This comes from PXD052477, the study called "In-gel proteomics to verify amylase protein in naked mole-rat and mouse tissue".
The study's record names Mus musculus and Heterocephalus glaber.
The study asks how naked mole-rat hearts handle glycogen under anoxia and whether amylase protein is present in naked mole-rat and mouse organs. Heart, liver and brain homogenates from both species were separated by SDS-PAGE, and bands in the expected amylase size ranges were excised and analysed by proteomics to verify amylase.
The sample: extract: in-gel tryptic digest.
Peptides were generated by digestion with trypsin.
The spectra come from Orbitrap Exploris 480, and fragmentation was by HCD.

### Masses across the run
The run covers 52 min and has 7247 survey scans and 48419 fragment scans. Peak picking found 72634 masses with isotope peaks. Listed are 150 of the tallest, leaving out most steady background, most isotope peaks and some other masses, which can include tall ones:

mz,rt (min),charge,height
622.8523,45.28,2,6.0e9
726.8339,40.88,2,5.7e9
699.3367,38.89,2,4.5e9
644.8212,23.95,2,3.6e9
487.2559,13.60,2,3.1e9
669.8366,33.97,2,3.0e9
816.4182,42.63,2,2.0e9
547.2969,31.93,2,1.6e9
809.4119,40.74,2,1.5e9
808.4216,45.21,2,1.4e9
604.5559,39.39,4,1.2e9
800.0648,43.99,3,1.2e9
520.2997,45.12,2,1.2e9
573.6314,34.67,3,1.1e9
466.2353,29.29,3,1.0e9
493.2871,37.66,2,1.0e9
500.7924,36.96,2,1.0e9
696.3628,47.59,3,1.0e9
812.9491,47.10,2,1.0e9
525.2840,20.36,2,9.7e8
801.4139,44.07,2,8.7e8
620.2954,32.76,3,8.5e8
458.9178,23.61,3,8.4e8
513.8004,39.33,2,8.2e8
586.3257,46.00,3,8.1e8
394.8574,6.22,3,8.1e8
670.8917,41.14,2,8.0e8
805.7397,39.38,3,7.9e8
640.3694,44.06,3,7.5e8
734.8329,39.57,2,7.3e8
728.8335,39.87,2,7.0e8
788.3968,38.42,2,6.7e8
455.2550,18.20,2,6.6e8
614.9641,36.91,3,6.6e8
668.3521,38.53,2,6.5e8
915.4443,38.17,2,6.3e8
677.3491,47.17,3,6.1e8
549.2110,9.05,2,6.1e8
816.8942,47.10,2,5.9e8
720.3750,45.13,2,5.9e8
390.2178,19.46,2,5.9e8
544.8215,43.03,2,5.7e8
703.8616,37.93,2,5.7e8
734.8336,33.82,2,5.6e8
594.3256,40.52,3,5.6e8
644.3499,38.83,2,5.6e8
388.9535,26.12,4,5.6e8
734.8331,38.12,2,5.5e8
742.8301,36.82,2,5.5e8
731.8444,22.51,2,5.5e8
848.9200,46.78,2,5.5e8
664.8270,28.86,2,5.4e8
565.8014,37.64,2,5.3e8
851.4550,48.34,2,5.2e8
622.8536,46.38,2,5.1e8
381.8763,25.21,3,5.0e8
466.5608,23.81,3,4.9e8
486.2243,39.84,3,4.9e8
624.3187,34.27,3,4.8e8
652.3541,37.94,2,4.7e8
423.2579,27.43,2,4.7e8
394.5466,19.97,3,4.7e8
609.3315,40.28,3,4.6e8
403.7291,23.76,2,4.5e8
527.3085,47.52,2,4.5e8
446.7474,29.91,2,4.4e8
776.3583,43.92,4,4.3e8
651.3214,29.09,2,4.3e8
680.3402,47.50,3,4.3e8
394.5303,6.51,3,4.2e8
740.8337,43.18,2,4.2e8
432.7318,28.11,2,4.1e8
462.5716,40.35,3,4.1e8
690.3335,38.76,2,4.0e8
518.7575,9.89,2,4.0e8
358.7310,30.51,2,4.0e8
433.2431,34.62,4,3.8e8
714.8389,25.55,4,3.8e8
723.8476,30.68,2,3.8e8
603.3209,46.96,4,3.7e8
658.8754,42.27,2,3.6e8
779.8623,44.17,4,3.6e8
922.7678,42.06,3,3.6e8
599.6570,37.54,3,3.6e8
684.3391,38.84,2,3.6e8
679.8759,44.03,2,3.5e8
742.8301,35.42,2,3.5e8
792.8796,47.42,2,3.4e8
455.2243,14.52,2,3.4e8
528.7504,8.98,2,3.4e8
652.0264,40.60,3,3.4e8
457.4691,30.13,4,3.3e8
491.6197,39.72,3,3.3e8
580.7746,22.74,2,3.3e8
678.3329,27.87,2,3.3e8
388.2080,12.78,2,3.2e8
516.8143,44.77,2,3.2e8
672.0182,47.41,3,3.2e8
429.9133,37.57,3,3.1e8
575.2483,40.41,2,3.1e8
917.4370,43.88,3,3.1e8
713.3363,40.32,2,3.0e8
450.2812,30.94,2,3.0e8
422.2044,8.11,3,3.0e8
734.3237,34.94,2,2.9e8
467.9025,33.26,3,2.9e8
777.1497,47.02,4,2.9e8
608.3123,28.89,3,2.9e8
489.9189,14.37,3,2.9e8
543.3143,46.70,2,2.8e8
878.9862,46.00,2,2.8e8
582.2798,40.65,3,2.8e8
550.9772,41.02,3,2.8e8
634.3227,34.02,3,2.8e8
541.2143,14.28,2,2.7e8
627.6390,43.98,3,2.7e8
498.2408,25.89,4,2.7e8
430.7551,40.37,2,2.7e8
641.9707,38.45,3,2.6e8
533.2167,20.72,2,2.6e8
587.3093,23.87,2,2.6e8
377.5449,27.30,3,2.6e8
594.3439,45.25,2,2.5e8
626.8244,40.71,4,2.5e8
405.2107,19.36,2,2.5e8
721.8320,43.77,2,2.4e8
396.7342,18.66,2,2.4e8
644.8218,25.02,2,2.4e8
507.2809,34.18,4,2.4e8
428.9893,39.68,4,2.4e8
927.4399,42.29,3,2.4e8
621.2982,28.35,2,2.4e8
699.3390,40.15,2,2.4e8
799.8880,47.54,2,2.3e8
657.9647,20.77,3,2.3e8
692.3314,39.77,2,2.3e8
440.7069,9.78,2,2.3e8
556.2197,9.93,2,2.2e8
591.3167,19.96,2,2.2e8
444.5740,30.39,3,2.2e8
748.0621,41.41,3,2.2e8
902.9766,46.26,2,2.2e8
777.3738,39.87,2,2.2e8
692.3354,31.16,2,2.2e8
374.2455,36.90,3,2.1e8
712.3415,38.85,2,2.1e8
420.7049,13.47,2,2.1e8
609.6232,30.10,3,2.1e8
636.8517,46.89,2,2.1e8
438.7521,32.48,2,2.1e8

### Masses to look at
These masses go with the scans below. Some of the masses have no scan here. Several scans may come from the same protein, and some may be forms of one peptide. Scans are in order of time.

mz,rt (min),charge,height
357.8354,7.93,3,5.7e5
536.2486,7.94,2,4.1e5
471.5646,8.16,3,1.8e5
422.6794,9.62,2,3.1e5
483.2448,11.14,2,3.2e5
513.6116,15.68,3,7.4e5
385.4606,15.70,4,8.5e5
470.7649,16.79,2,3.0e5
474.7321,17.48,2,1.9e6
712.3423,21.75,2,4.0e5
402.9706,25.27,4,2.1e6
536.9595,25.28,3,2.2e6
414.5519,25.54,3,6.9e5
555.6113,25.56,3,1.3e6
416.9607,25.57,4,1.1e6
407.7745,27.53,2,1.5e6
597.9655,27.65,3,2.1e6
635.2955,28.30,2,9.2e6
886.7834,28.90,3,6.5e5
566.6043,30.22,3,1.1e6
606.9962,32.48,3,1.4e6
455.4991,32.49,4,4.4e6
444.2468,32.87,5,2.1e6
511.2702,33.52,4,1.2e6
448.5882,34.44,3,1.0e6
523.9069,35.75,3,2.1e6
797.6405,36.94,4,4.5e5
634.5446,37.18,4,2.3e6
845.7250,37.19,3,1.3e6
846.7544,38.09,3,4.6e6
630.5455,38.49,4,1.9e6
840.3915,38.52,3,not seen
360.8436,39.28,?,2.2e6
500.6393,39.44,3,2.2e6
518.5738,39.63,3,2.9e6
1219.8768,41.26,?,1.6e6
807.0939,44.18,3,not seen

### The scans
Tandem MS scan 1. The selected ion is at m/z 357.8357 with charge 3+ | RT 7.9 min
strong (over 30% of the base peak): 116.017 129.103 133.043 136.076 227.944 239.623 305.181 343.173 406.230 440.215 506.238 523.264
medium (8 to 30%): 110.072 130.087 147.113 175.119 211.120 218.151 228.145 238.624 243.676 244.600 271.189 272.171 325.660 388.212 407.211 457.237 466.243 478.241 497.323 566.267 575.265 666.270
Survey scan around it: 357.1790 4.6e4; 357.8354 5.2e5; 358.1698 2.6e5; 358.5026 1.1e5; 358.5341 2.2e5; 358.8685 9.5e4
What each peak is: [(147.113, "y1 +K"), (218.151, "y2 +A"), (305.181, "y3 +S"), (406.230, "y4 +T"), (566.267, "y5 +C(cam)"), (228.145, "b2 +AR"), (343.173, "b3 +D"), (506.238, "b4 +Y"), (666.270, "b5 +C(cam)"), (129.103, "y1-H2O"), (130.087, "y1-NH3"), (211.120, "b2-NH3"), (478.241, "a4"), (133.043, "imm C(cam)"), (136.076, "imm Y")]
Peptide call: ARDYC(cam)TSAK 0.99

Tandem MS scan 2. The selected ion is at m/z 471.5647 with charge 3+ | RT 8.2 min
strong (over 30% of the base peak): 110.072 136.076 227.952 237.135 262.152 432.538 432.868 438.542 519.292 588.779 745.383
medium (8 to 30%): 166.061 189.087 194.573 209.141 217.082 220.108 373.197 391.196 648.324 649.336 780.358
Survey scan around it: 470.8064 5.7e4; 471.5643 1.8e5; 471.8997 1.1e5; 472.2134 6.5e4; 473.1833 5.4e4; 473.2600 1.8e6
What each peak is: [(262.152, "y2 +SR"), (391.196, "y3 +E"), (519.292, "y4 +K"), (648.324, "y5 +E"), (745.383, "y6 +P"), (373.197, "y6++"), (588.779, "y10++"), (438.542, "y11+++ +H"), (237.135, "b2 +VH"), (209.141, "a2"), (189.087, "int(SE-CO)"), (217.082, "int(SE)"), (110.072, "imm H")]
Peptide call: VHSESQPEKESR 0.99

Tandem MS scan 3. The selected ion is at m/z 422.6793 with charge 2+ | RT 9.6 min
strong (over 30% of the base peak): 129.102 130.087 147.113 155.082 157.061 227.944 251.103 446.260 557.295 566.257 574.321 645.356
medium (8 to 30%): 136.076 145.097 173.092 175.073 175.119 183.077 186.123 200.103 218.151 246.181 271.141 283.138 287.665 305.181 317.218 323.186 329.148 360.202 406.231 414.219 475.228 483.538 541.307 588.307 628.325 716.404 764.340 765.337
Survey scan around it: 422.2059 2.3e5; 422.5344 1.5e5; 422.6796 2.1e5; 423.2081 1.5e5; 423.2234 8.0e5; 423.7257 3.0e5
Relative to scan 1, this peptide measures about 227.14 Da lighter. The peaks in common include that scan's y1, y2, y3, y4 and y5.
What each peak is: [(147.113, "y1 +K"), (218.151, "y2 +A"), (305.181, "y3 +S"), (406.231, "y4 +T"), (566.257, "y5 +C(cam)"), (129.102, "y1-H2O"), (130.087, "y1-NH3"), (251.103, "a2"), (136.076, "imm Y")]
Peptide call: DYC(cam)TSAK 0.99
Looks chimeric with: EAAQEAVK, charge 2, m/z 423.22; its peaks: y2 246.181, y3 317.218, y4 446.260, y5 574.321, y6 645.356

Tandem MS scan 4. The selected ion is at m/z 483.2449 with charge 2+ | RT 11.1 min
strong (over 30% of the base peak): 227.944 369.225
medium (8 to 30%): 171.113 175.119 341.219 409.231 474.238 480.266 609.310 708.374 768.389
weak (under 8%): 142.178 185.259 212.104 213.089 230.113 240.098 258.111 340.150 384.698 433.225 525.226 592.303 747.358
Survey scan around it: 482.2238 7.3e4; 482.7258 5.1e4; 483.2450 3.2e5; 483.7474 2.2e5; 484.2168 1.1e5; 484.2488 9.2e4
What each peak is: [(175.119, "y1 +R"), (409.231, "y3 +PH"), (480.266, "y4 +A"), (609.310, "y5 +E"), (708.374, "y6 +V"), (258.111, "b2 +QE"), (240.098, "b2-H2O"), (340.150, "b3-NH3"), (230.113, "a2"), (474.238, "precursor-H2O++")]
Peptide call: QEVEAPHR 0.99

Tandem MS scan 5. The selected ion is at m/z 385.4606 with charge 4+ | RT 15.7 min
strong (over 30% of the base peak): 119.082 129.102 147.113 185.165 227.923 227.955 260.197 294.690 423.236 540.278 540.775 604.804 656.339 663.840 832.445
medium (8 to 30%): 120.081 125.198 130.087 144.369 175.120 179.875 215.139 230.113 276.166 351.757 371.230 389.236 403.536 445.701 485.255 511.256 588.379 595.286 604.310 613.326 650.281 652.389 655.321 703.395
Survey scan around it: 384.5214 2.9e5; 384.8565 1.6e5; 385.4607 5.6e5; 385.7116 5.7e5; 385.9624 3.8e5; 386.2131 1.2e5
What each peak is: [(147.113, "y1 +K"), (260.197, "y2 +L"), (389.236, "y3 +E"), (588.379, "y5 +AK"), (294.690, "y5++"), (703.395, "y6 +D"), (832.445, "y7 +E"), (485.255, "y8++ +H"), (663.840, "y11++ +TQQ"), (129.102, "y1-H2O"), (130.087, "y1-NH3"), (371.230, "y3-H2O"), (540.278, "y9-H2O++"), (540.775, "y9-NH3++"), (604.310, "y10-H2O++"), (604.804, "y10-NH3++"), (655.321, "y11-NH3++"), (185.165, "a2"), (215.139, "int(LT)"), (230.113, "int(TQ)")]
Peptide call: VLTQQHEDAKELK 0.99

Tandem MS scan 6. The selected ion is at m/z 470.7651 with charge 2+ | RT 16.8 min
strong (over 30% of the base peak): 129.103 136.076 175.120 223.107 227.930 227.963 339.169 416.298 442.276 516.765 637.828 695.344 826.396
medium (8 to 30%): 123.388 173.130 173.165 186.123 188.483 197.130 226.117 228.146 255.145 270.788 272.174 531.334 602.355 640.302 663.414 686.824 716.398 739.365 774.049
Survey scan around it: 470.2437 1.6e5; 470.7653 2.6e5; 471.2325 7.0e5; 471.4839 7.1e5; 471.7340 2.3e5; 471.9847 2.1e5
What each peak is: no ion series assigned
Peptide call: unknown

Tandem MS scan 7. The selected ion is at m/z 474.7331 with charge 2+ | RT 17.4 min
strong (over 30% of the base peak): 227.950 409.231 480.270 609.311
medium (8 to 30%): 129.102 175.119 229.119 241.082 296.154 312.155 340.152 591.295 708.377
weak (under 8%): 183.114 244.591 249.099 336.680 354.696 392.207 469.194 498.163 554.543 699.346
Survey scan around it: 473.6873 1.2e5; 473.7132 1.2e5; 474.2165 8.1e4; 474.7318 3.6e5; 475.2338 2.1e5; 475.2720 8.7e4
Compared with scan 4, this peptide measures about 17.02 Da lighter. Shared peaks include scan 4's y1, y3, y4, y5 and y6. Shifted by that mass: scan 4's b2 to 241.082.
What each peak is: [(175.119, "y1 +R"), (409.231, "y3 +PH"), (480.270, "y4 +A"), (609.311, "y5 +E"), (708.377, "y6 +V"), (354.696, "y6++"), (241.082, "b2 +(pyro)-QE"), (340.152, "b3 +V"), (469.194, "b4 +E"), (392.207, "y3-NH3"), (296.154, "y5-H2O++"), (312.155, "a3"), (229.119, "int(EV)")]
Peptide call: (pyro)-QEVEAPHR 0.99

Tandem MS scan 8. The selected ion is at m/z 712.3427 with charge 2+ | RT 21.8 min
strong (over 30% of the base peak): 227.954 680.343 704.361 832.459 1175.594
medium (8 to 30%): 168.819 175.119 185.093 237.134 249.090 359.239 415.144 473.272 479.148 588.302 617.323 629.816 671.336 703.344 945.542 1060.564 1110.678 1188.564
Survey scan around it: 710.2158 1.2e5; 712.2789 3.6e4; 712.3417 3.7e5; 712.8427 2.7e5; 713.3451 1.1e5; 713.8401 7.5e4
What each peak is: [(175.119, "y1 +R"), (359.239, "y3 +LA"), (617.323, "y5 +EE"), (704.361, "y6 +S"), (832.459, "y7 +K"), (945.542, "y8 +L"), (473.272, "y8++"), (1060.564, "y9 +D"), (1175.594, "y10 +D"), (588.302, "y10++"), (249.090, "b2 +TM(ox)"), (479.148, "b4 +DD"), (185.093, "b2-CH4SO"), (415.144, "b4-CH4SO"), (680.343, "precursor-CH4SO++"), (703.344, "precursor-H2O++")]
Peptide call: TM(ox)DDLKSEELAR 0.99

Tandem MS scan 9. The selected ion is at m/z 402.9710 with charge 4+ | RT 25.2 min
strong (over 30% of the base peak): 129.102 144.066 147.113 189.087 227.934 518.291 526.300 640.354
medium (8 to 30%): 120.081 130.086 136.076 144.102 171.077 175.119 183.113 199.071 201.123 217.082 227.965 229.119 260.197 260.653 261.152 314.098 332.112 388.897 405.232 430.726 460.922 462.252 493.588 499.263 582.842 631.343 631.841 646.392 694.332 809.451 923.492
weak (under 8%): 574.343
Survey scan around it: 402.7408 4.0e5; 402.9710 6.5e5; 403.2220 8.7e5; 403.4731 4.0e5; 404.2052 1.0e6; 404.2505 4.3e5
What each peak is: [(147.113, "y1 +K"), (260.197, "y2 +I"), (518.291, "y5 +GNS"), (646.392, "y6 +K"), (809.451, "y7 +Y"), (405.232, "y7++"), (923.492, "y8 +N"), (462.252, "y8++"), (526.300, "y9++ +K"), (582.842, "y10++ +L"), (388.897, "y10+++"), (640.354, "y11++ +D"), (460.922, "y12+++ +T"), (499.263, "y13+++ +D"), (229.119, "b2 +LD"), (129.102, "y1-H2O"), (130.086, "y1-NH3"), (631.343, "y11-H2O++"), (631.841, "y11-NH3++"), (201.123, "a2"), (189.087, "int(DT-CO)"), (199.071, "int(DT-H2O)"), (217.082, "int(DT)"), (314.098, "int(DTD-H2O)"), (332.112, "int(DTD)"), (136.076, "imm Y")]
Peptide call: LDTDLKNYKGNSIK 0.99

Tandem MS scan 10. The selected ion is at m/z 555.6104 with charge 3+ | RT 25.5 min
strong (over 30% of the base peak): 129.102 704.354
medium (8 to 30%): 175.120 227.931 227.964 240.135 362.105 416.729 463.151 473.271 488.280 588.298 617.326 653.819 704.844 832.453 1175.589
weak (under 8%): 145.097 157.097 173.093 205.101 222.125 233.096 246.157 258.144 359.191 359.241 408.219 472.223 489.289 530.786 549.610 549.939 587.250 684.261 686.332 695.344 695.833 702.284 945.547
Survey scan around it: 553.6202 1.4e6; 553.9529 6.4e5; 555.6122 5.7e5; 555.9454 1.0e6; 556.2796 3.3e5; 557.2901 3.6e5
Relative to scan 8, the neutral mass is about 241.14 Da heavier. The peaks in common include scan 8's y3, y5, y6, y7, y8, y8++, y10 and y10++.
What each peak is: [(175.120, "y1 +R"), (246.157, "y2 +A"), (359.241, "y3 +L"), (488.280, "y4 +E"), (617.326, "y5 +E"), (704.354, "y6 +S"), (832.453, "y7 +K"), (416.729, "y7++"), (945.547, "y8 +L"), (473.271, "y8++"), (530.786, "y9++ +D"), (1175.589, "y10 +D"), (588.298, "y10++"), (653.819, "y11++ +M"), (258.144, "b2 +EK"), (359.191, "b3 +T"), (408.219, "y7-NH3++"), (695.344, "y12-H2O++"), (695.833, "y12-NH3++"), (240.135, "b2-H2O"), (472.223, "b4-H2O"), (587.250, "b5-H2O"), (702.284, "b6-H2O"), (549.610, "precursor-H2O+++"), (549.939, "precursor-NH3+++"), (205.101, "int(TM-CO)"), (233.096, "int(TM)"), (463.151, "int(TMDD)")]
Peptide call: EKTMDDLKSEELAR 0.99

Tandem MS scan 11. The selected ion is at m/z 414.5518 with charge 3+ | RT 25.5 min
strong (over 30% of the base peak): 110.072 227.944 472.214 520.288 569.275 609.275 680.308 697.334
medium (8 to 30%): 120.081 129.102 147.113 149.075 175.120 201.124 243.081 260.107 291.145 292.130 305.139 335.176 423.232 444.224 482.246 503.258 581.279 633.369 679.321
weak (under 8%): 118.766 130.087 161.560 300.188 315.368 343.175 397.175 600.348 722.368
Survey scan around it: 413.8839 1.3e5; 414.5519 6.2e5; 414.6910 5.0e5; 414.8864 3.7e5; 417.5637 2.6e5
What each peak is: [(175.120, "y1 +R"), (423.232, "y3 +TF"), (520.288, "y4 +P"), (633.369, "y5 +L"), (343.175, "b3 +RGE"), (472.214, "b4 +E"), (609.275, "b5 +H"), (305.139, "b5++"), (722.368, "b6 +L"), (503.258, "y4-NH3"), (581.279, "a5"), (110.072, "imm H"), (120.081, "imm F")]
Peptide call: RGEEHLPTFR 0.99
Looks chimeric with: MQSFGMK, charge 2, m/z 414.69; its peaks: y1 147.113, b2 260.107, y3 335.176, y4 482.246, y5 569.275, y6 697.334

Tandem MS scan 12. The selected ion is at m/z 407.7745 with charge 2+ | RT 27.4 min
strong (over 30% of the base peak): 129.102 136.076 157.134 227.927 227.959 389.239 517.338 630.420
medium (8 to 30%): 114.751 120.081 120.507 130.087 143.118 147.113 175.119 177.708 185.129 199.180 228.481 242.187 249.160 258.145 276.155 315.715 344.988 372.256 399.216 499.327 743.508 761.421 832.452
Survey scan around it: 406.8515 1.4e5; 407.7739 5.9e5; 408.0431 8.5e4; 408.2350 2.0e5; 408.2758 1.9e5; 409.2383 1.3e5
What each peak is: [(147.113, "y1 +K"), (276.155, "y2 +E"), (389.239, "y3 +L"), (517.338, "y4 +K"), (630.420, "y5 +L"), (315.715, "y5++"), (743.508, "y6 +L"), (372.256, "y6++"), (185.129, "b2 +AL"), (129.102, "y1-H2O"), (130.087, "y1-NH3"), (258.145, "y2-H2O"), (499.327, "y4-H2O"), (157.134, "a2"), (242.187, "int(LK)")]
Peptide call: ALLKLEK 0.99

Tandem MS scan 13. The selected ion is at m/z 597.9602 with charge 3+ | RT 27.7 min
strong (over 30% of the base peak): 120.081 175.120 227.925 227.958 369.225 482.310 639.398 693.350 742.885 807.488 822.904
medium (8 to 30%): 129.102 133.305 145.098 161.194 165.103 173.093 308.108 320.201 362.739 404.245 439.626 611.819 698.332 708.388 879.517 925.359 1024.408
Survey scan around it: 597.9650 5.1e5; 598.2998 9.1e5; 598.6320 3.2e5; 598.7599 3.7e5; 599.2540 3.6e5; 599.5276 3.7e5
What each peak is: [(175.120, "y1 +R"), (708.388, "y6"), (611.819, "y10++"), (693.350, "y11++ +Y"), (742.885, "y12++ +V"), (822.904, "y13++ +C(cam)"), (308.108, "b2 +FC(cam)"), (120.081, "imm F")]
Peptide call: FC(cam)VYTRQEVEAPHR 0.90

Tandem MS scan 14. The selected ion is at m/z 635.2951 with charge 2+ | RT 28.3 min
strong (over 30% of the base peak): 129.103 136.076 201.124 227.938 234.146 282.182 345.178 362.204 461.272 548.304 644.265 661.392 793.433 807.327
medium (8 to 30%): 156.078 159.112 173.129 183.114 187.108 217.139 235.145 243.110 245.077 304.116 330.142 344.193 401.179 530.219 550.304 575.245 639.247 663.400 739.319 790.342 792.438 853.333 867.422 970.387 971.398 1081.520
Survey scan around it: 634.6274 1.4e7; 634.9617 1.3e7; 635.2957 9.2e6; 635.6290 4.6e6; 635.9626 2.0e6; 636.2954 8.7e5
What each peak is: no ion series assigned
Peptide call: unassigned
Some peaks fit a peptide that may have been co-isolated: M(ox)SM(ox)KEVDEQMLSVQSK, charge 3, m/z 634.63; its peaks: y2 234.146, y3 362.204, y4 461.272, y5 548.304, b5 639.247, y6 661.392

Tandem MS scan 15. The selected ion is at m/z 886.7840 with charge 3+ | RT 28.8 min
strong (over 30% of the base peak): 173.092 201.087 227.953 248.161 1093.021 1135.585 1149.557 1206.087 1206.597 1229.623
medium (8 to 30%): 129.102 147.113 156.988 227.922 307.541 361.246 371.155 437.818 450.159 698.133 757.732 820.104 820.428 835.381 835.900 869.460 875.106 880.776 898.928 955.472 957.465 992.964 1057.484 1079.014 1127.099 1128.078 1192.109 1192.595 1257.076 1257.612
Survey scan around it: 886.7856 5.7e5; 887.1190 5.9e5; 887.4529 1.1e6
What each peak is: [(147.113, "y1 +K"), (248.161, "y2 +T"), (361.246, "y3 +L"), (1135.585, "y20++"), (1229.623, "y22++ +ST"), (201.087, "b2 +AE"), (835.381, "b15++"), (1057.484, "b19++"), (1093.021, "b20++ +A"), (1149.557, "b21++ +I"), (1206.087, "b22++ +L"), (129.102, "y1-H2O"), (1127.099, "y20-NH3++"), (371.155, "b4-H2O"), (173.092, "a2"), (880.776, "precursor-H2O+++"), (1206.597, "b22++ isotope")]
Peptide call: AESTPEIAEQRGERDSQTQAILTK 0.90

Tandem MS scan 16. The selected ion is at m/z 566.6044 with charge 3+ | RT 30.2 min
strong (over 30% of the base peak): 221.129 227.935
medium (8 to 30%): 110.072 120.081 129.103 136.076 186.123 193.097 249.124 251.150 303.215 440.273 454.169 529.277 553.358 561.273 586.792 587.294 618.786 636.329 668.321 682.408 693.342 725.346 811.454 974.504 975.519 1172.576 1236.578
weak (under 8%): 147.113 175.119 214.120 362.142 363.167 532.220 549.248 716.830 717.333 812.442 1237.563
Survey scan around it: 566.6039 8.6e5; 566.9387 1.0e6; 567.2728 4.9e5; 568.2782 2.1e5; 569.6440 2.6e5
What each peak is: [(147.113, "y1 +K"), (303.215, "y2 +R"), (440.273, "y3 +H"), (553.358, "y4 +I"), (682.408, "y5 +E"), (811.454, "y6 +E"), (974.504, "y7 +Y"), (561.273, "y8++ +M(ox)"), (1236.578, "y9 +D"), (618.786, "y9++"), (668.321, "y10++ +V"), (725.346, "y11++ +N"), (249.124, "b2 +TF"), (363.167, "b3 +N"), (129.103, "y1-H2O"), (529.277, "y8-CH4SO++"), (1172.576, "y9-CH4SO"), (586.792, "y9-CH4SO++"), (693.342, "y11-CH4SO++"), (716.830, "y11-NH3++"), (221.129, "a2"), (186.123, "int(NV-CO)"), (214.120, "int(NV)"), (251.150, "int(IH)"), (362.142, "int(VDM(ox))"), (110.072, "imm H"), (120.081, "imm F"), (136.076, "imm Y"), (587.294, "y9-CH4SO++ isotope"), (717.333, "y11-NH3++ isotope")]
Peptide call: TFNVDM(ox)YEEIHRK 0.99

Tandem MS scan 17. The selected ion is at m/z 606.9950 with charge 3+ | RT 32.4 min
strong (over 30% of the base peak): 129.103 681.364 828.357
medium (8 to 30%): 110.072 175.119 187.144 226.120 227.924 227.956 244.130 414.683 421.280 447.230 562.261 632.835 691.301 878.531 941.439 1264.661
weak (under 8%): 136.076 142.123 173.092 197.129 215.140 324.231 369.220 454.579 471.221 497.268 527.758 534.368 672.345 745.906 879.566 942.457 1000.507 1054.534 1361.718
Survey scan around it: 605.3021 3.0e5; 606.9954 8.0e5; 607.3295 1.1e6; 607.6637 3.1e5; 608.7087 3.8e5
What each peak is: [(175.119, "y1 +R"), (447.230, "y4 +NSA"), (562.261, "y5 +D"), (691.301, "y6 +E"), (828.357, "y7 +H"), (414.683, "y7++"), (941.439, "y8 +I"), (471.221, "y8++"), (1054.534, "y9 +L"), (527.758, "y9++"), (1264.661, "y11 +PL"), (632.835, "y11++"), (1361.718, "y12 +P"), (681.364, "y12++"), (215.140, "b2 +LT"), (878.531, "b8"), (672.345, "y12-H2O++"), (197.129, "b2-H2O"), (187.144, "a2"), (244.130, "int(DK)"), (421.280, "int(PPLL)"), (534.368, "int(PPLLI)"), (110.072, "imm H")]
Peptide call: LTDKPPLLIHEDNSAR 0.99

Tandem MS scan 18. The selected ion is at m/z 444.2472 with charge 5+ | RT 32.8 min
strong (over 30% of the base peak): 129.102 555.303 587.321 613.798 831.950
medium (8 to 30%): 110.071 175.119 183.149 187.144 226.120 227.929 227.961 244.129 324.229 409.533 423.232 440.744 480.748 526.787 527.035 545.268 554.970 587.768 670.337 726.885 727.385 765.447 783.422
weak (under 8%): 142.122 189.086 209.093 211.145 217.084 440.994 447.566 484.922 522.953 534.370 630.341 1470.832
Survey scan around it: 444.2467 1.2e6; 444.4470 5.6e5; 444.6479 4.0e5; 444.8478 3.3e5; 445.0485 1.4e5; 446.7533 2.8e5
Relative to scan 17, the neutral mass is about 398.24 Da heavier. Shared peaks include that scan's y1. Shifted by that mass, divided by the ion's charge: scan 17's y7++ to 613.798 (y10++ here), y8++ to 670.337 (y11++ here), y9++ to 726.885 (y12++ here), y11++ to 831.950 (y14++ here).
What each peak is: [(175.119, "y1 +R"), (423.232, "y7++"), (480.748, "y8++ +D"), (545.268, "y9++ +E"), (613.798, "y10++ +H"), (409.533, "y10+++"), (670.337, "y11++ +I"), (726.885, "y12++ +L"), (484.922, "y12+++"), (783.422, "y13++ +L"), (831.950, "y14++ +P"), (554.970, "y14+++"), (587.321, "y15+++ +P"), (765.447, "b7"), (187.144, "a2"), (183.149, "int(PL-CO)"), (189.086, "int(TD-CO)"), (211.145, "int(PL)"), (217.084, "int(TD)"), (244.129, "int(DK)"), (324.229, "int(PLL)"), (110.071, "imm H"), (555.303, "y14+++ isotope"), (727.385, "y12++ isotope")]
Peptide call: LTDKPPLLIHEDNSARIER 0.99

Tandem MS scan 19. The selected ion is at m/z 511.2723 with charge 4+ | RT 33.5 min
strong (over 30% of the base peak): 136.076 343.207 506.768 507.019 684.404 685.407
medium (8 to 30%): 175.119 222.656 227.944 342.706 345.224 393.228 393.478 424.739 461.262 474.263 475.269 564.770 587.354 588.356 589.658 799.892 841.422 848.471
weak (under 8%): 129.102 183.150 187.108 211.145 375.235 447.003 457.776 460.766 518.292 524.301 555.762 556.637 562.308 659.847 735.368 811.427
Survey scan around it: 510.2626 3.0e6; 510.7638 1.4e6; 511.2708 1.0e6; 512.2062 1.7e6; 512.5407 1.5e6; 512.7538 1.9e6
What each peak is: no ion series assigned
Peptide call: unidentified

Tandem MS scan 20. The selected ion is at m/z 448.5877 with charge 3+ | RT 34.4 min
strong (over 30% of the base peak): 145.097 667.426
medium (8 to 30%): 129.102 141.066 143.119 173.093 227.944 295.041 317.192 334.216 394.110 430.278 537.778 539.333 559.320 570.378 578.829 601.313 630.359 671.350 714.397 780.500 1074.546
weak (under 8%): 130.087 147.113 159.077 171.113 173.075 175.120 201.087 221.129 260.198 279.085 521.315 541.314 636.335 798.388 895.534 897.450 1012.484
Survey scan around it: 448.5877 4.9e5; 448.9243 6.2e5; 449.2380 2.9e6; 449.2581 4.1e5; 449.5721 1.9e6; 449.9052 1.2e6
What each peak is: [(175.120, "y1 +R"), (317.192, "y3 +AA"), (430.278, "y4 +L"), (559.320, "y5 +E"), (630.359, "y6 +A"), (601.313, "b6"), (714.397, "b7 +L"), (541.314, "y5-H2O"), (897.450, "b9-NH3")]
Peptide call: LKC(cam)AAGLAELAAR 0.99

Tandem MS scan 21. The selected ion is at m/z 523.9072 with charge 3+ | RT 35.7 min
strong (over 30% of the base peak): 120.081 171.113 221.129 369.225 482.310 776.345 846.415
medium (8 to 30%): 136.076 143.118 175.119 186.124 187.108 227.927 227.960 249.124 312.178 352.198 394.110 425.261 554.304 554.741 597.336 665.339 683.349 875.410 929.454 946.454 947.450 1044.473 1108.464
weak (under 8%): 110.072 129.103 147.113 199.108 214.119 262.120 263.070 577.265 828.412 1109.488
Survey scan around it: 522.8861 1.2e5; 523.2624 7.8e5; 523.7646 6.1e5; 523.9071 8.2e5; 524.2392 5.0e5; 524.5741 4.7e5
Against scan 16, the neutral mass is about 128.09 Da lighter. The peaks in common include scan 16's b2. Moved by the same mass: scan 16's y2 to 175.119 (y1 here), y3 to 312.178 (y2 here), y4 to 425.261 (y3 here), y5 to 554.304 (y4 here), y6 to 683.349 (y5 here).
What each peak is: [(175.119, "y1 +R"), (312.178, "y2 +H"), (425.261, "y3 +I"), (554.304, "y4 +E"), (683.349, "y5 +E"), (846.415, "y6 +Y"), (1108.464, "y8 +DM(ox)"), (554.741, "y8++"), (249.124, "b2 +TF"), (577.265, "b5 +NVD"), (665.339, "y5-H2O"), (828.412, "y6-H2O"), (929.454, "y7-CH4SO"), (1044.473, "y8-CH4SO"), (221.129, "a2"), (186.124, "int(NV-CO)"), (214.119, "int(NV)"), (262.120, "int(FN)"), (263.070, "int(DM(ox))"), (110.072, "imm H"), (120.081, "imm F"), (136.076, "imm Y")]
Peptide call: TFNVDM(ox)YEEIHR 0.99

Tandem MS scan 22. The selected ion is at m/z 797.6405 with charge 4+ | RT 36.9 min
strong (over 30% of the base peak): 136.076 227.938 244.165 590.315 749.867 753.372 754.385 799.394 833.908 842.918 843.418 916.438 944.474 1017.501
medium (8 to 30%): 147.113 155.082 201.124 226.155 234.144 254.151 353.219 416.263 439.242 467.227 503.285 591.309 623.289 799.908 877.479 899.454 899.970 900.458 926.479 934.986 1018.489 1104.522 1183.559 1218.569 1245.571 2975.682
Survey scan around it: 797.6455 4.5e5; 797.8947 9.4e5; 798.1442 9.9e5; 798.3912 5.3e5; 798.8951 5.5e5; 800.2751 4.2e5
What each peak is: [(147.113, "y1 +K"), (244.165, "y2 +P"), (503.285, "y5 +TSA"), (590.315, "y6 +S"), (753.372, "y7 +Y"), (916.438, "y8 +Y"), (1017.501, "y9 +T"), (1104.522, "y10 +S"), (1218.569, "y11 +N"), (201.124, "b2 +VT"), (944.474, "b8"), (1245.571, "b11 +PGM(ox)"), (623.289, "b11++"), (467.227, "b13+++ +PG"), (749.867, "b14++ +V"), (799.394, "b15++ +V"), (842.918, "b16++ +S"), (899.454, "b17++ +L"), (934.986, "b18++ +A"), (226.155, "y2-H2O"), (833.908, "b16-H2O++"), (926.479, "b18-NH3++"), (155.082, "int(PG)"), (254.151, "int(PGV)"), (353.219, "int(PGVV)"), (136.076, "imm Y"), (843.418, "b16++ isotope")]
Peptide call: VTEDKKQDPGM(ox)PGVVSLATNSTYYSTSAPK 0.99

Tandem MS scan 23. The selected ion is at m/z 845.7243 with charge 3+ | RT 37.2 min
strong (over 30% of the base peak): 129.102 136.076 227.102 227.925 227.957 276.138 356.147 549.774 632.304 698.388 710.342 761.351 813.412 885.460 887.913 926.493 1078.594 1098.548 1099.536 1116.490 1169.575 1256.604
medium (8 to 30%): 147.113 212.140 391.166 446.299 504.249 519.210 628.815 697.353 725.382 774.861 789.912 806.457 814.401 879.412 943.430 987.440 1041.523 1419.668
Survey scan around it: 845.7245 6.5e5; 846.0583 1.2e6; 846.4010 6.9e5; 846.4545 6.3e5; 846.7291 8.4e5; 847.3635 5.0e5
What each peak is: [(147.113, "y1 +K"), (446.299, "y4 +LSV"), (698.388, "y6 +HD"), (813.412, "y7 +D"), (926.493, "y8 +L"), (1041.523, "y9 +D"), (1098.548, "y10 +G"), (549.774, "y10++"), (1169.575, "y11 +A"), (1256.604, "y12 +S"), (628.815, "y12++"), (1419.668, "y13 +Y"), (710.342, "y13++"), (774.861, "y14++ +E"), (887.913, "y16++ +PE"), (276.138, "b2 +M(ox)K"), (391.166, "b3 +D"), (504.249, "b4 +L"), (632.304, "b5 +Q"), (761.351, "b6 +E"), (987.440, "b8 +PE"), (1116.490, "b9 +E"), (129.102, "y1-H2O"), (879.412, "y16-NH3++"), (943.430, "y17-H2O++"), (212.140, "b2-CH4SO"), (697.353, "b6-CH4SO"), (227.102, "int(EP)"), (356.147, "int(EPE)"), (519.210, "int(PEEY)"), (136.076, "imm Y")]
Peptide call: M(ox)KDLQEPEEYSAGDLDHDLSVK 0.99

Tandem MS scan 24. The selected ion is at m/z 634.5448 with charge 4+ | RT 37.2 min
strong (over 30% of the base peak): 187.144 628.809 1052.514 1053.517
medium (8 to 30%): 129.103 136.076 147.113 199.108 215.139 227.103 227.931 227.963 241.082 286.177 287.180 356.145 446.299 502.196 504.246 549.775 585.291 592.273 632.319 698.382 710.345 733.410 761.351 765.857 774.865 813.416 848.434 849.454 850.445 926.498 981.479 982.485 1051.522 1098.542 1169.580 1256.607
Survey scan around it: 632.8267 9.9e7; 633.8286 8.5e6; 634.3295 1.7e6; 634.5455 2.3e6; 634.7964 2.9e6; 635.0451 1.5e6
The same neutral mass as scan 23, in a different charge state and at about the same time. Shared peaks include that scan's y8, y10, y10++, y11, y12, y12++, y13++ and y14++.
What each peak is: [(147.113, "y1 +K"), (446.299, "y4 +LSV"), (698.382, "y6 +HD"), (813.416, "y7 +D"), (926.498, "y8 +L"), (1098.542, "y10 +GD"), (549.775, "y10++"), (1169.580, "y11 +A"), (585.291, "y11++"), (1256.607, "y12 +S"), (628.809, "y12++"), (710.345, "y13++ +Y"), (774.865, "y14++ +E"), (592.273, "y16+++ +PE"), (504.246, "b4"), (632.319, "b5 +Q"), (761.351, "b6 +E"), (129.103, "y1-H2O"), (215.139, "y4-NH3++"), (765.857, "y14-H2O++"), (199.108, "int(EP-CO)"), (227.103, "int(EP)"), (356.145, "int(EPE)"), (136.076, "imm Y")]
Peptide call: M(ox)KDLQEPEEYSAGDLDHDLSVK 0.99

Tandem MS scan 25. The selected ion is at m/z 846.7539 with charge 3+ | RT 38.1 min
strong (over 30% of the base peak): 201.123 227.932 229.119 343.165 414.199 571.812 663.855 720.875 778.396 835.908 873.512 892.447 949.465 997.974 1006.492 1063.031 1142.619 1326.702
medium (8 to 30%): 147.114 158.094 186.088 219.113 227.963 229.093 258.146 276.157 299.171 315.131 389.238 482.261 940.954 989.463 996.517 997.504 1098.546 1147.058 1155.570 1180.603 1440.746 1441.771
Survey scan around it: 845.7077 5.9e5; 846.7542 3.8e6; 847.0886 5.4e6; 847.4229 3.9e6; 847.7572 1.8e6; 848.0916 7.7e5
What each peak is: [(147.114, "y1 +K"), (276.157, "y2 +E"), (389.238, "y3 +L"), (873.512, "y7"), (1142.619, "y10 +PGD"), (571.812, "y10++"), (1326.702, "y12 +PS"), (663.855, "y12++"), (1440.746, "y13 +N"), (720.875, "y13++"), (778.396, "y14++ +D"), (835.908, "y15++ +D"), (892.447, "y16++ +L"), (949.465, "y17++ +N"), (1006.492, "y18++ +N"), (1063.031, "y19++ +L"), (1098.546, "y20++ +A"), (1155.570, "y21++ +N"), (229.119, "b2 +VE"), (343.165, "b3 +N"), (414.199, "b4 +A"), (258.146, "y2-H2O"), (940.954, "y17-NH3++"), (997.974, "y18-NH3++"), (1147.058, "y21-NH3++"), (201.123, "a2"), (158.094, "int(NA-CO)"), (186.088, "int(NA)"), (229.093, "int(NN)"), (299.171, "int(NAL)"), (315.131, "int(ENA)")]
Peptide call: VENALNNLDDNPSPGDRQSLLEK 0.99

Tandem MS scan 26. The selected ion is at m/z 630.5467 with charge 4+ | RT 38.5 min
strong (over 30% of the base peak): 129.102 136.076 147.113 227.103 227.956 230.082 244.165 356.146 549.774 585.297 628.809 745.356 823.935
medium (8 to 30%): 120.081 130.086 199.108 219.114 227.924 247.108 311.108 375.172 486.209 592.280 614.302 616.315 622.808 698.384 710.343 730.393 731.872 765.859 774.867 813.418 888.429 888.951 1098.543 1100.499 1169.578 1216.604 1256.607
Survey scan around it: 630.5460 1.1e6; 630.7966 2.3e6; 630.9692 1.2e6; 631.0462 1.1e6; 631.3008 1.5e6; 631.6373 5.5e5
Compared with scan 24, the neutral mass is about 15.99 Da lighter. Shared peaks include scan 24's y10++, y11, y11++, y12, y12++, y13++, y14++ and y16+++. Moved by the same mass: scan 24's b5 to 616.315, b6 to 745.356.
What each peak is: [(147.113, "y1 +K"), (698.384, "y6"), (813.418, "y7 +D"), (1098.543, "y10 +GDL"), (549.774, "y10++"), (1169.578, "y11 +A"), (585.297, "y11++"), (1256.607, "y12 +S"), (628.809, "y12++"), (710.343, "y13++ +Y"), (774.867, "y14++ +E"), (592.280, "y16+++ +PE"), (375.172, "b3 +MKD"), (616.315, "b5 +LQ"), (745.356, "b6 +E"), (1100.499, "b9 +PEE"), (129.102, "y1-H2O"), (130.086, "y1-NH3"), (765.859, "y14-H2O++"), (199.108, "int(EP-CO)"), (227.103, "int(EP)"), (356.146, "int(EPE)"), (136.076, "imm Y")]
Peptide call: MKDLQEPEEYSAGDLDHDLSVK 0.99

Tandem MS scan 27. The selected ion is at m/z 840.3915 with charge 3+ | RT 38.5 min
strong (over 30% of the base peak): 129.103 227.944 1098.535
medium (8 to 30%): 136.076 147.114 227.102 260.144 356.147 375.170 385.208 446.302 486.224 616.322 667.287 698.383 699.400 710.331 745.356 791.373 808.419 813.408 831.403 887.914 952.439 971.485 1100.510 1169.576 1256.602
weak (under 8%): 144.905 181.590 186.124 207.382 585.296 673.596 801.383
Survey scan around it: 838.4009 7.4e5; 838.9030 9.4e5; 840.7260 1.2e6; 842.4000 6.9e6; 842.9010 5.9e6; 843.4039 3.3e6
Same neutral mass as scan 26, in a different charge state and at about the same time. Shared peaks include scan 26's y1, y6, y7, y10, y11, y11++, y12 and y13++.
What each peak is: [(147.114, "y1 +K"), (446.302, "y4 +LSV"), (698.383, "y6 +HD"), (813.408, "y7 +D"), (1098.535, "y10 +GDL"), (1169.576, "y11 +A"), (585.296, "y11++"), (1256.602, "y12 +S"), (710.331, "y13++ +Y"), (887.914, "y16++ +PEE"), (952.439, "y17++ +E"), (260.144, "b2 +MK"), (375.170, "b3 +D"), (616.322, "b5 +LQ"), (745.356, "b6 +E"), (486.224, "b8++ +PE"), (1100.510, "b9 +E"), (129.103, "y1-H2O"), (667.287, "b11-NH3++"), (227.102, "int(EP)"), (356.147, "int(EPE)"), (136.076, "imm Y")]
Peptide call: MKDLQEPEEYSAGDLDHDLSVK 0.99

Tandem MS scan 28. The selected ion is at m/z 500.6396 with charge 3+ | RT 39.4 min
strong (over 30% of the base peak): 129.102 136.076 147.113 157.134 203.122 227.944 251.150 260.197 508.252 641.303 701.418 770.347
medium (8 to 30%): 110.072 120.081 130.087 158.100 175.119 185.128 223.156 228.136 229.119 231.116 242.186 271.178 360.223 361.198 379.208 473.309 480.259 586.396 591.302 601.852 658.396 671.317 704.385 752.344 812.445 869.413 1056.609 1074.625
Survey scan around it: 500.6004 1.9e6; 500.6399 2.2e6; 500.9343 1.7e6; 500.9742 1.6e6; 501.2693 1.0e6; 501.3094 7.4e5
Against scan 12, the neutral mass is about 685.36 Da heavier. Recurring here: scan 12's b2 and y1. Moved by the same mass, divided by the ion's charge: that scan's y3 to 1074.625 (y9 here), y5++ to 658.396 (y11++ here).
What each peak is: [(147.113, "y1 +K"), (260.197, "y2 +L"), (591.302, "y5 +DTD"), (704.385, "y6 +L"), (1074.625, "y9 +LEK"), (601.852, "y10++ +K"), (658.396, "y11++ +L"), (185.128, "b2 +AL"), (129.102, "y1-H2O"), (130.087, "y1-NH3"), (242.186, "y2-H2O"), (1056.609, "y9-H2O"), (157.134, "a2")]
Peptide call: ALLKLEKLDTDLK 0.99
Looks chimeric with: HLQEYQDLLNVK, charge 3, m/z 500.60; its peaks: b2 251.150, y3 360.223, b3 379.208, y4 473.309, b4 508.252, y5 586.396, b5 671.317, y6 701.418

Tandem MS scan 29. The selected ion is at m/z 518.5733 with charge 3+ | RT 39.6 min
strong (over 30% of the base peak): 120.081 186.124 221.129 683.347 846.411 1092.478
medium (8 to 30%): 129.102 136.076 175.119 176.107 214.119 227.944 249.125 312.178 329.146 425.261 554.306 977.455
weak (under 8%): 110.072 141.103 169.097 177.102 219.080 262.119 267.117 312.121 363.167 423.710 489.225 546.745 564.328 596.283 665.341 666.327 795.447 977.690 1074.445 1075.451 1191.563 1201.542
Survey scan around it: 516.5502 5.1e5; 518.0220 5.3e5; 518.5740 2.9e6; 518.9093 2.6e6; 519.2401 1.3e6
Against scan 21, the neutral mass is about 16.00 Da lighter. The peaks in common include that scan's b2, y1, y2, y3, y4, y5 and y6. Shifted by that mass, divided by the ion's charge: scan 21's y8 to 1092.478, y8++ to 546.745.
What each peak is: [(175.119, "y1 +R"), (312.178, "y2 +H"), (425.261, "y3 +I"), (554.306, "y4 +E"), (683.347, "y5 +E"), (846.411, "y6 +Y"), (423.710, "y6++"), (977.455, "y7 +M"), (489.225, "y7++"), (1092.478, "y8 +D"), (546.745, "y8++"), (1191.563, "y9 +V"), (596.283, "y9++"), (249.125, "b2 +TF"), (363.167, "b3 +N"), (665.341, "y5-H2O"), (666.327, "y5-NH3"), (1075.451, "y8-NH3"), (221.129, "a2"), (186.124, "int(NV-CO)"), (214.119, "int(NV)"), (262.119, "int(FN)"), (329.146, "int(NVD)"), (110.072, "imm H"), (120.081, "imm F"), (136.076, "imm Y")]
Peptide call: TFNVDMYEEIHR 0.99

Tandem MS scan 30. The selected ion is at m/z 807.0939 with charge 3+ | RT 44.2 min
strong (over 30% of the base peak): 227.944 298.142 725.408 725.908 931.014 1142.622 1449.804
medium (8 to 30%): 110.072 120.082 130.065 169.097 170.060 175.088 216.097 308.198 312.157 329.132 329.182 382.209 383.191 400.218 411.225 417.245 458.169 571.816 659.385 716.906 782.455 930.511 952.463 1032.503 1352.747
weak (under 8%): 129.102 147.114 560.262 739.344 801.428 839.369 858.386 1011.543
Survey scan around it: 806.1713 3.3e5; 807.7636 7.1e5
What each peak is: [(147.114, "y1 +K"), (659.385, "y5"), (1142.622, "y10"), (571.816, "y10++"), (1352.747, "y12 +PL"), (1449.804, "y13 +P"), (725.408, "y13++"), (930.511, "y17++"), (216.097, "b2 +QS"), (329.182, "b3 +L"), (400.218, "b4 +A"), (129.102, "y1-H2O"), (716.906, "y13-NH3++"), (312.157, "b3-NH3"), (382.209, "b4-H2O"), (383.191, "b4-NH3"), (839.369, "b8-H2O"), (952.463, "b9-H2O"), (801.428, "precursor-NH3+++"), (169.097, "int(PA)"), (298.142, "int(PAE)"), (308.198, "int(LPP)"), (411.225, "int(PAEL)"), (458.169, "int(C(cam)PAE)"), (725.908, "y13++ isotope"), (931.014, "y17++ isotope")]
Peptide call: QSLAC(cam)PAELPPLPSGLERDQIK 0.90

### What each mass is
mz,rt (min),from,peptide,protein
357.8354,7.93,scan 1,ARDYC(cam)TSAK,Gps1
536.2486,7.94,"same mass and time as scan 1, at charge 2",ARDYC(cam)TSAK,Gps1
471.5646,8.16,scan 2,VHSESQPEKESR,Shroom2
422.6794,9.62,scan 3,DYC(cam)TSAK,Gps1
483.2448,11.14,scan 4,QEVEAPHR,Shroom2
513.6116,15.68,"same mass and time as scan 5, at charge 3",VLTQQHEDAKELK,Shroom2
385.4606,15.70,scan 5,VLTQQHEDAKELK,Shroom2
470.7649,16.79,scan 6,unknown,-
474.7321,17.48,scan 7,(pyro)-QEVEAPHR,Shroom2
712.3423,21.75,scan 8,TM(ox)DDLKSEELAR,Shroom2
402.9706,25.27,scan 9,LDTDLKNYKGNSIK,Gps1
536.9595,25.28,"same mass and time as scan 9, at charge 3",LDTDLKNYKGNSIK,Gps1
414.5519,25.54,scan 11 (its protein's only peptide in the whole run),RGEEHLPTFR,Sesn3 (rests on one peptide)
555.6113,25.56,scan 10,EKTMDDLKSEELAR,Shroom2
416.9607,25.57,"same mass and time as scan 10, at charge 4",EKTMDDLKSEELAR,Shroom2
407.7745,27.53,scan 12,ALLKLEK,Gps1
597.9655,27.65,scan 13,FC(cam)VYTRQEVEAPHR,Shroom2
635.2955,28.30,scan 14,unknown,-
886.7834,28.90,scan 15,AESTPEIAEQRGERDSQTQAILTK,Gps1
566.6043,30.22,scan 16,TFNVDM(ox)YEEIHRK,Gps1
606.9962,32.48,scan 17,LTDKPPLLIHEDNSAR,Shroom2
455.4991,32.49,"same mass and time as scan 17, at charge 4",LTDKPPLLIHEDNSAR,Shroom2
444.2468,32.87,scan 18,LTDKPPLLIHEDNSARIER,Shroom2
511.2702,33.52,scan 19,unknown,-
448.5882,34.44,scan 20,LKC(cam)AAGLAELAAR,Gps1
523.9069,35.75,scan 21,TFNVDM(ox)YEEIHR,Gps1
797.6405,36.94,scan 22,VTEDKKQDPGM(ox)PGVVSLATNSTYYSTSAPK,Shroom2
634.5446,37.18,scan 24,M(ox)KDLQEPEEYSAGDLDHDLSVK,Shroom2
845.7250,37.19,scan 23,M(ox)KDLQEPEEYSAGDLDHDLSVK,Shroom2
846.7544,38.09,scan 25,VENALNNLDDNPSPGDRQSLLEK,Shroom2
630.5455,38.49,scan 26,MKDLQEPEEYSAGDLDHDLSVK,Shroom2
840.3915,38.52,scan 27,MKDLQEPEEYSAGDLDHDLSVK,Shroom2
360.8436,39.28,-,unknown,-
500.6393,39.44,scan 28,ALLKLEKLDTDLK,Gps1
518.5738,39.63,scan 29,TFNVDMYEEIHR,Gps1
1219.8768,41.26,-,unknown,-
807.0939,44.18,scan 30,QSLAC(cam)PAELPPLPSGLERDQIK,Shroom2

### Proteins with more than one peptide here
- Scans 1, 3, 9, 12, 15, 16, 20, 21, 28 and 29: 9 peptides of COP9 signalosome complex subunit 1 (Gps1, Q99LD4, Mus musculus). These scans cover residues 69-81, 118-138, 168-176 and 205-241 of its 471 residues.
- Scans 2, 4, 5, 7, 8, 10, 13, 17, 18, 22, 23, 24, 25, 26, 27 and 30: 12 peptides of Protein Shroom2 (Shroom2, A2ALU4, Mus musculus). These scans cover residues 1051-1069, 1085-1118, 1130-1143, 1176-1189, 1244-1273, 1280-1301, 1377-1399 and 1402-1414 of its 1481 residues.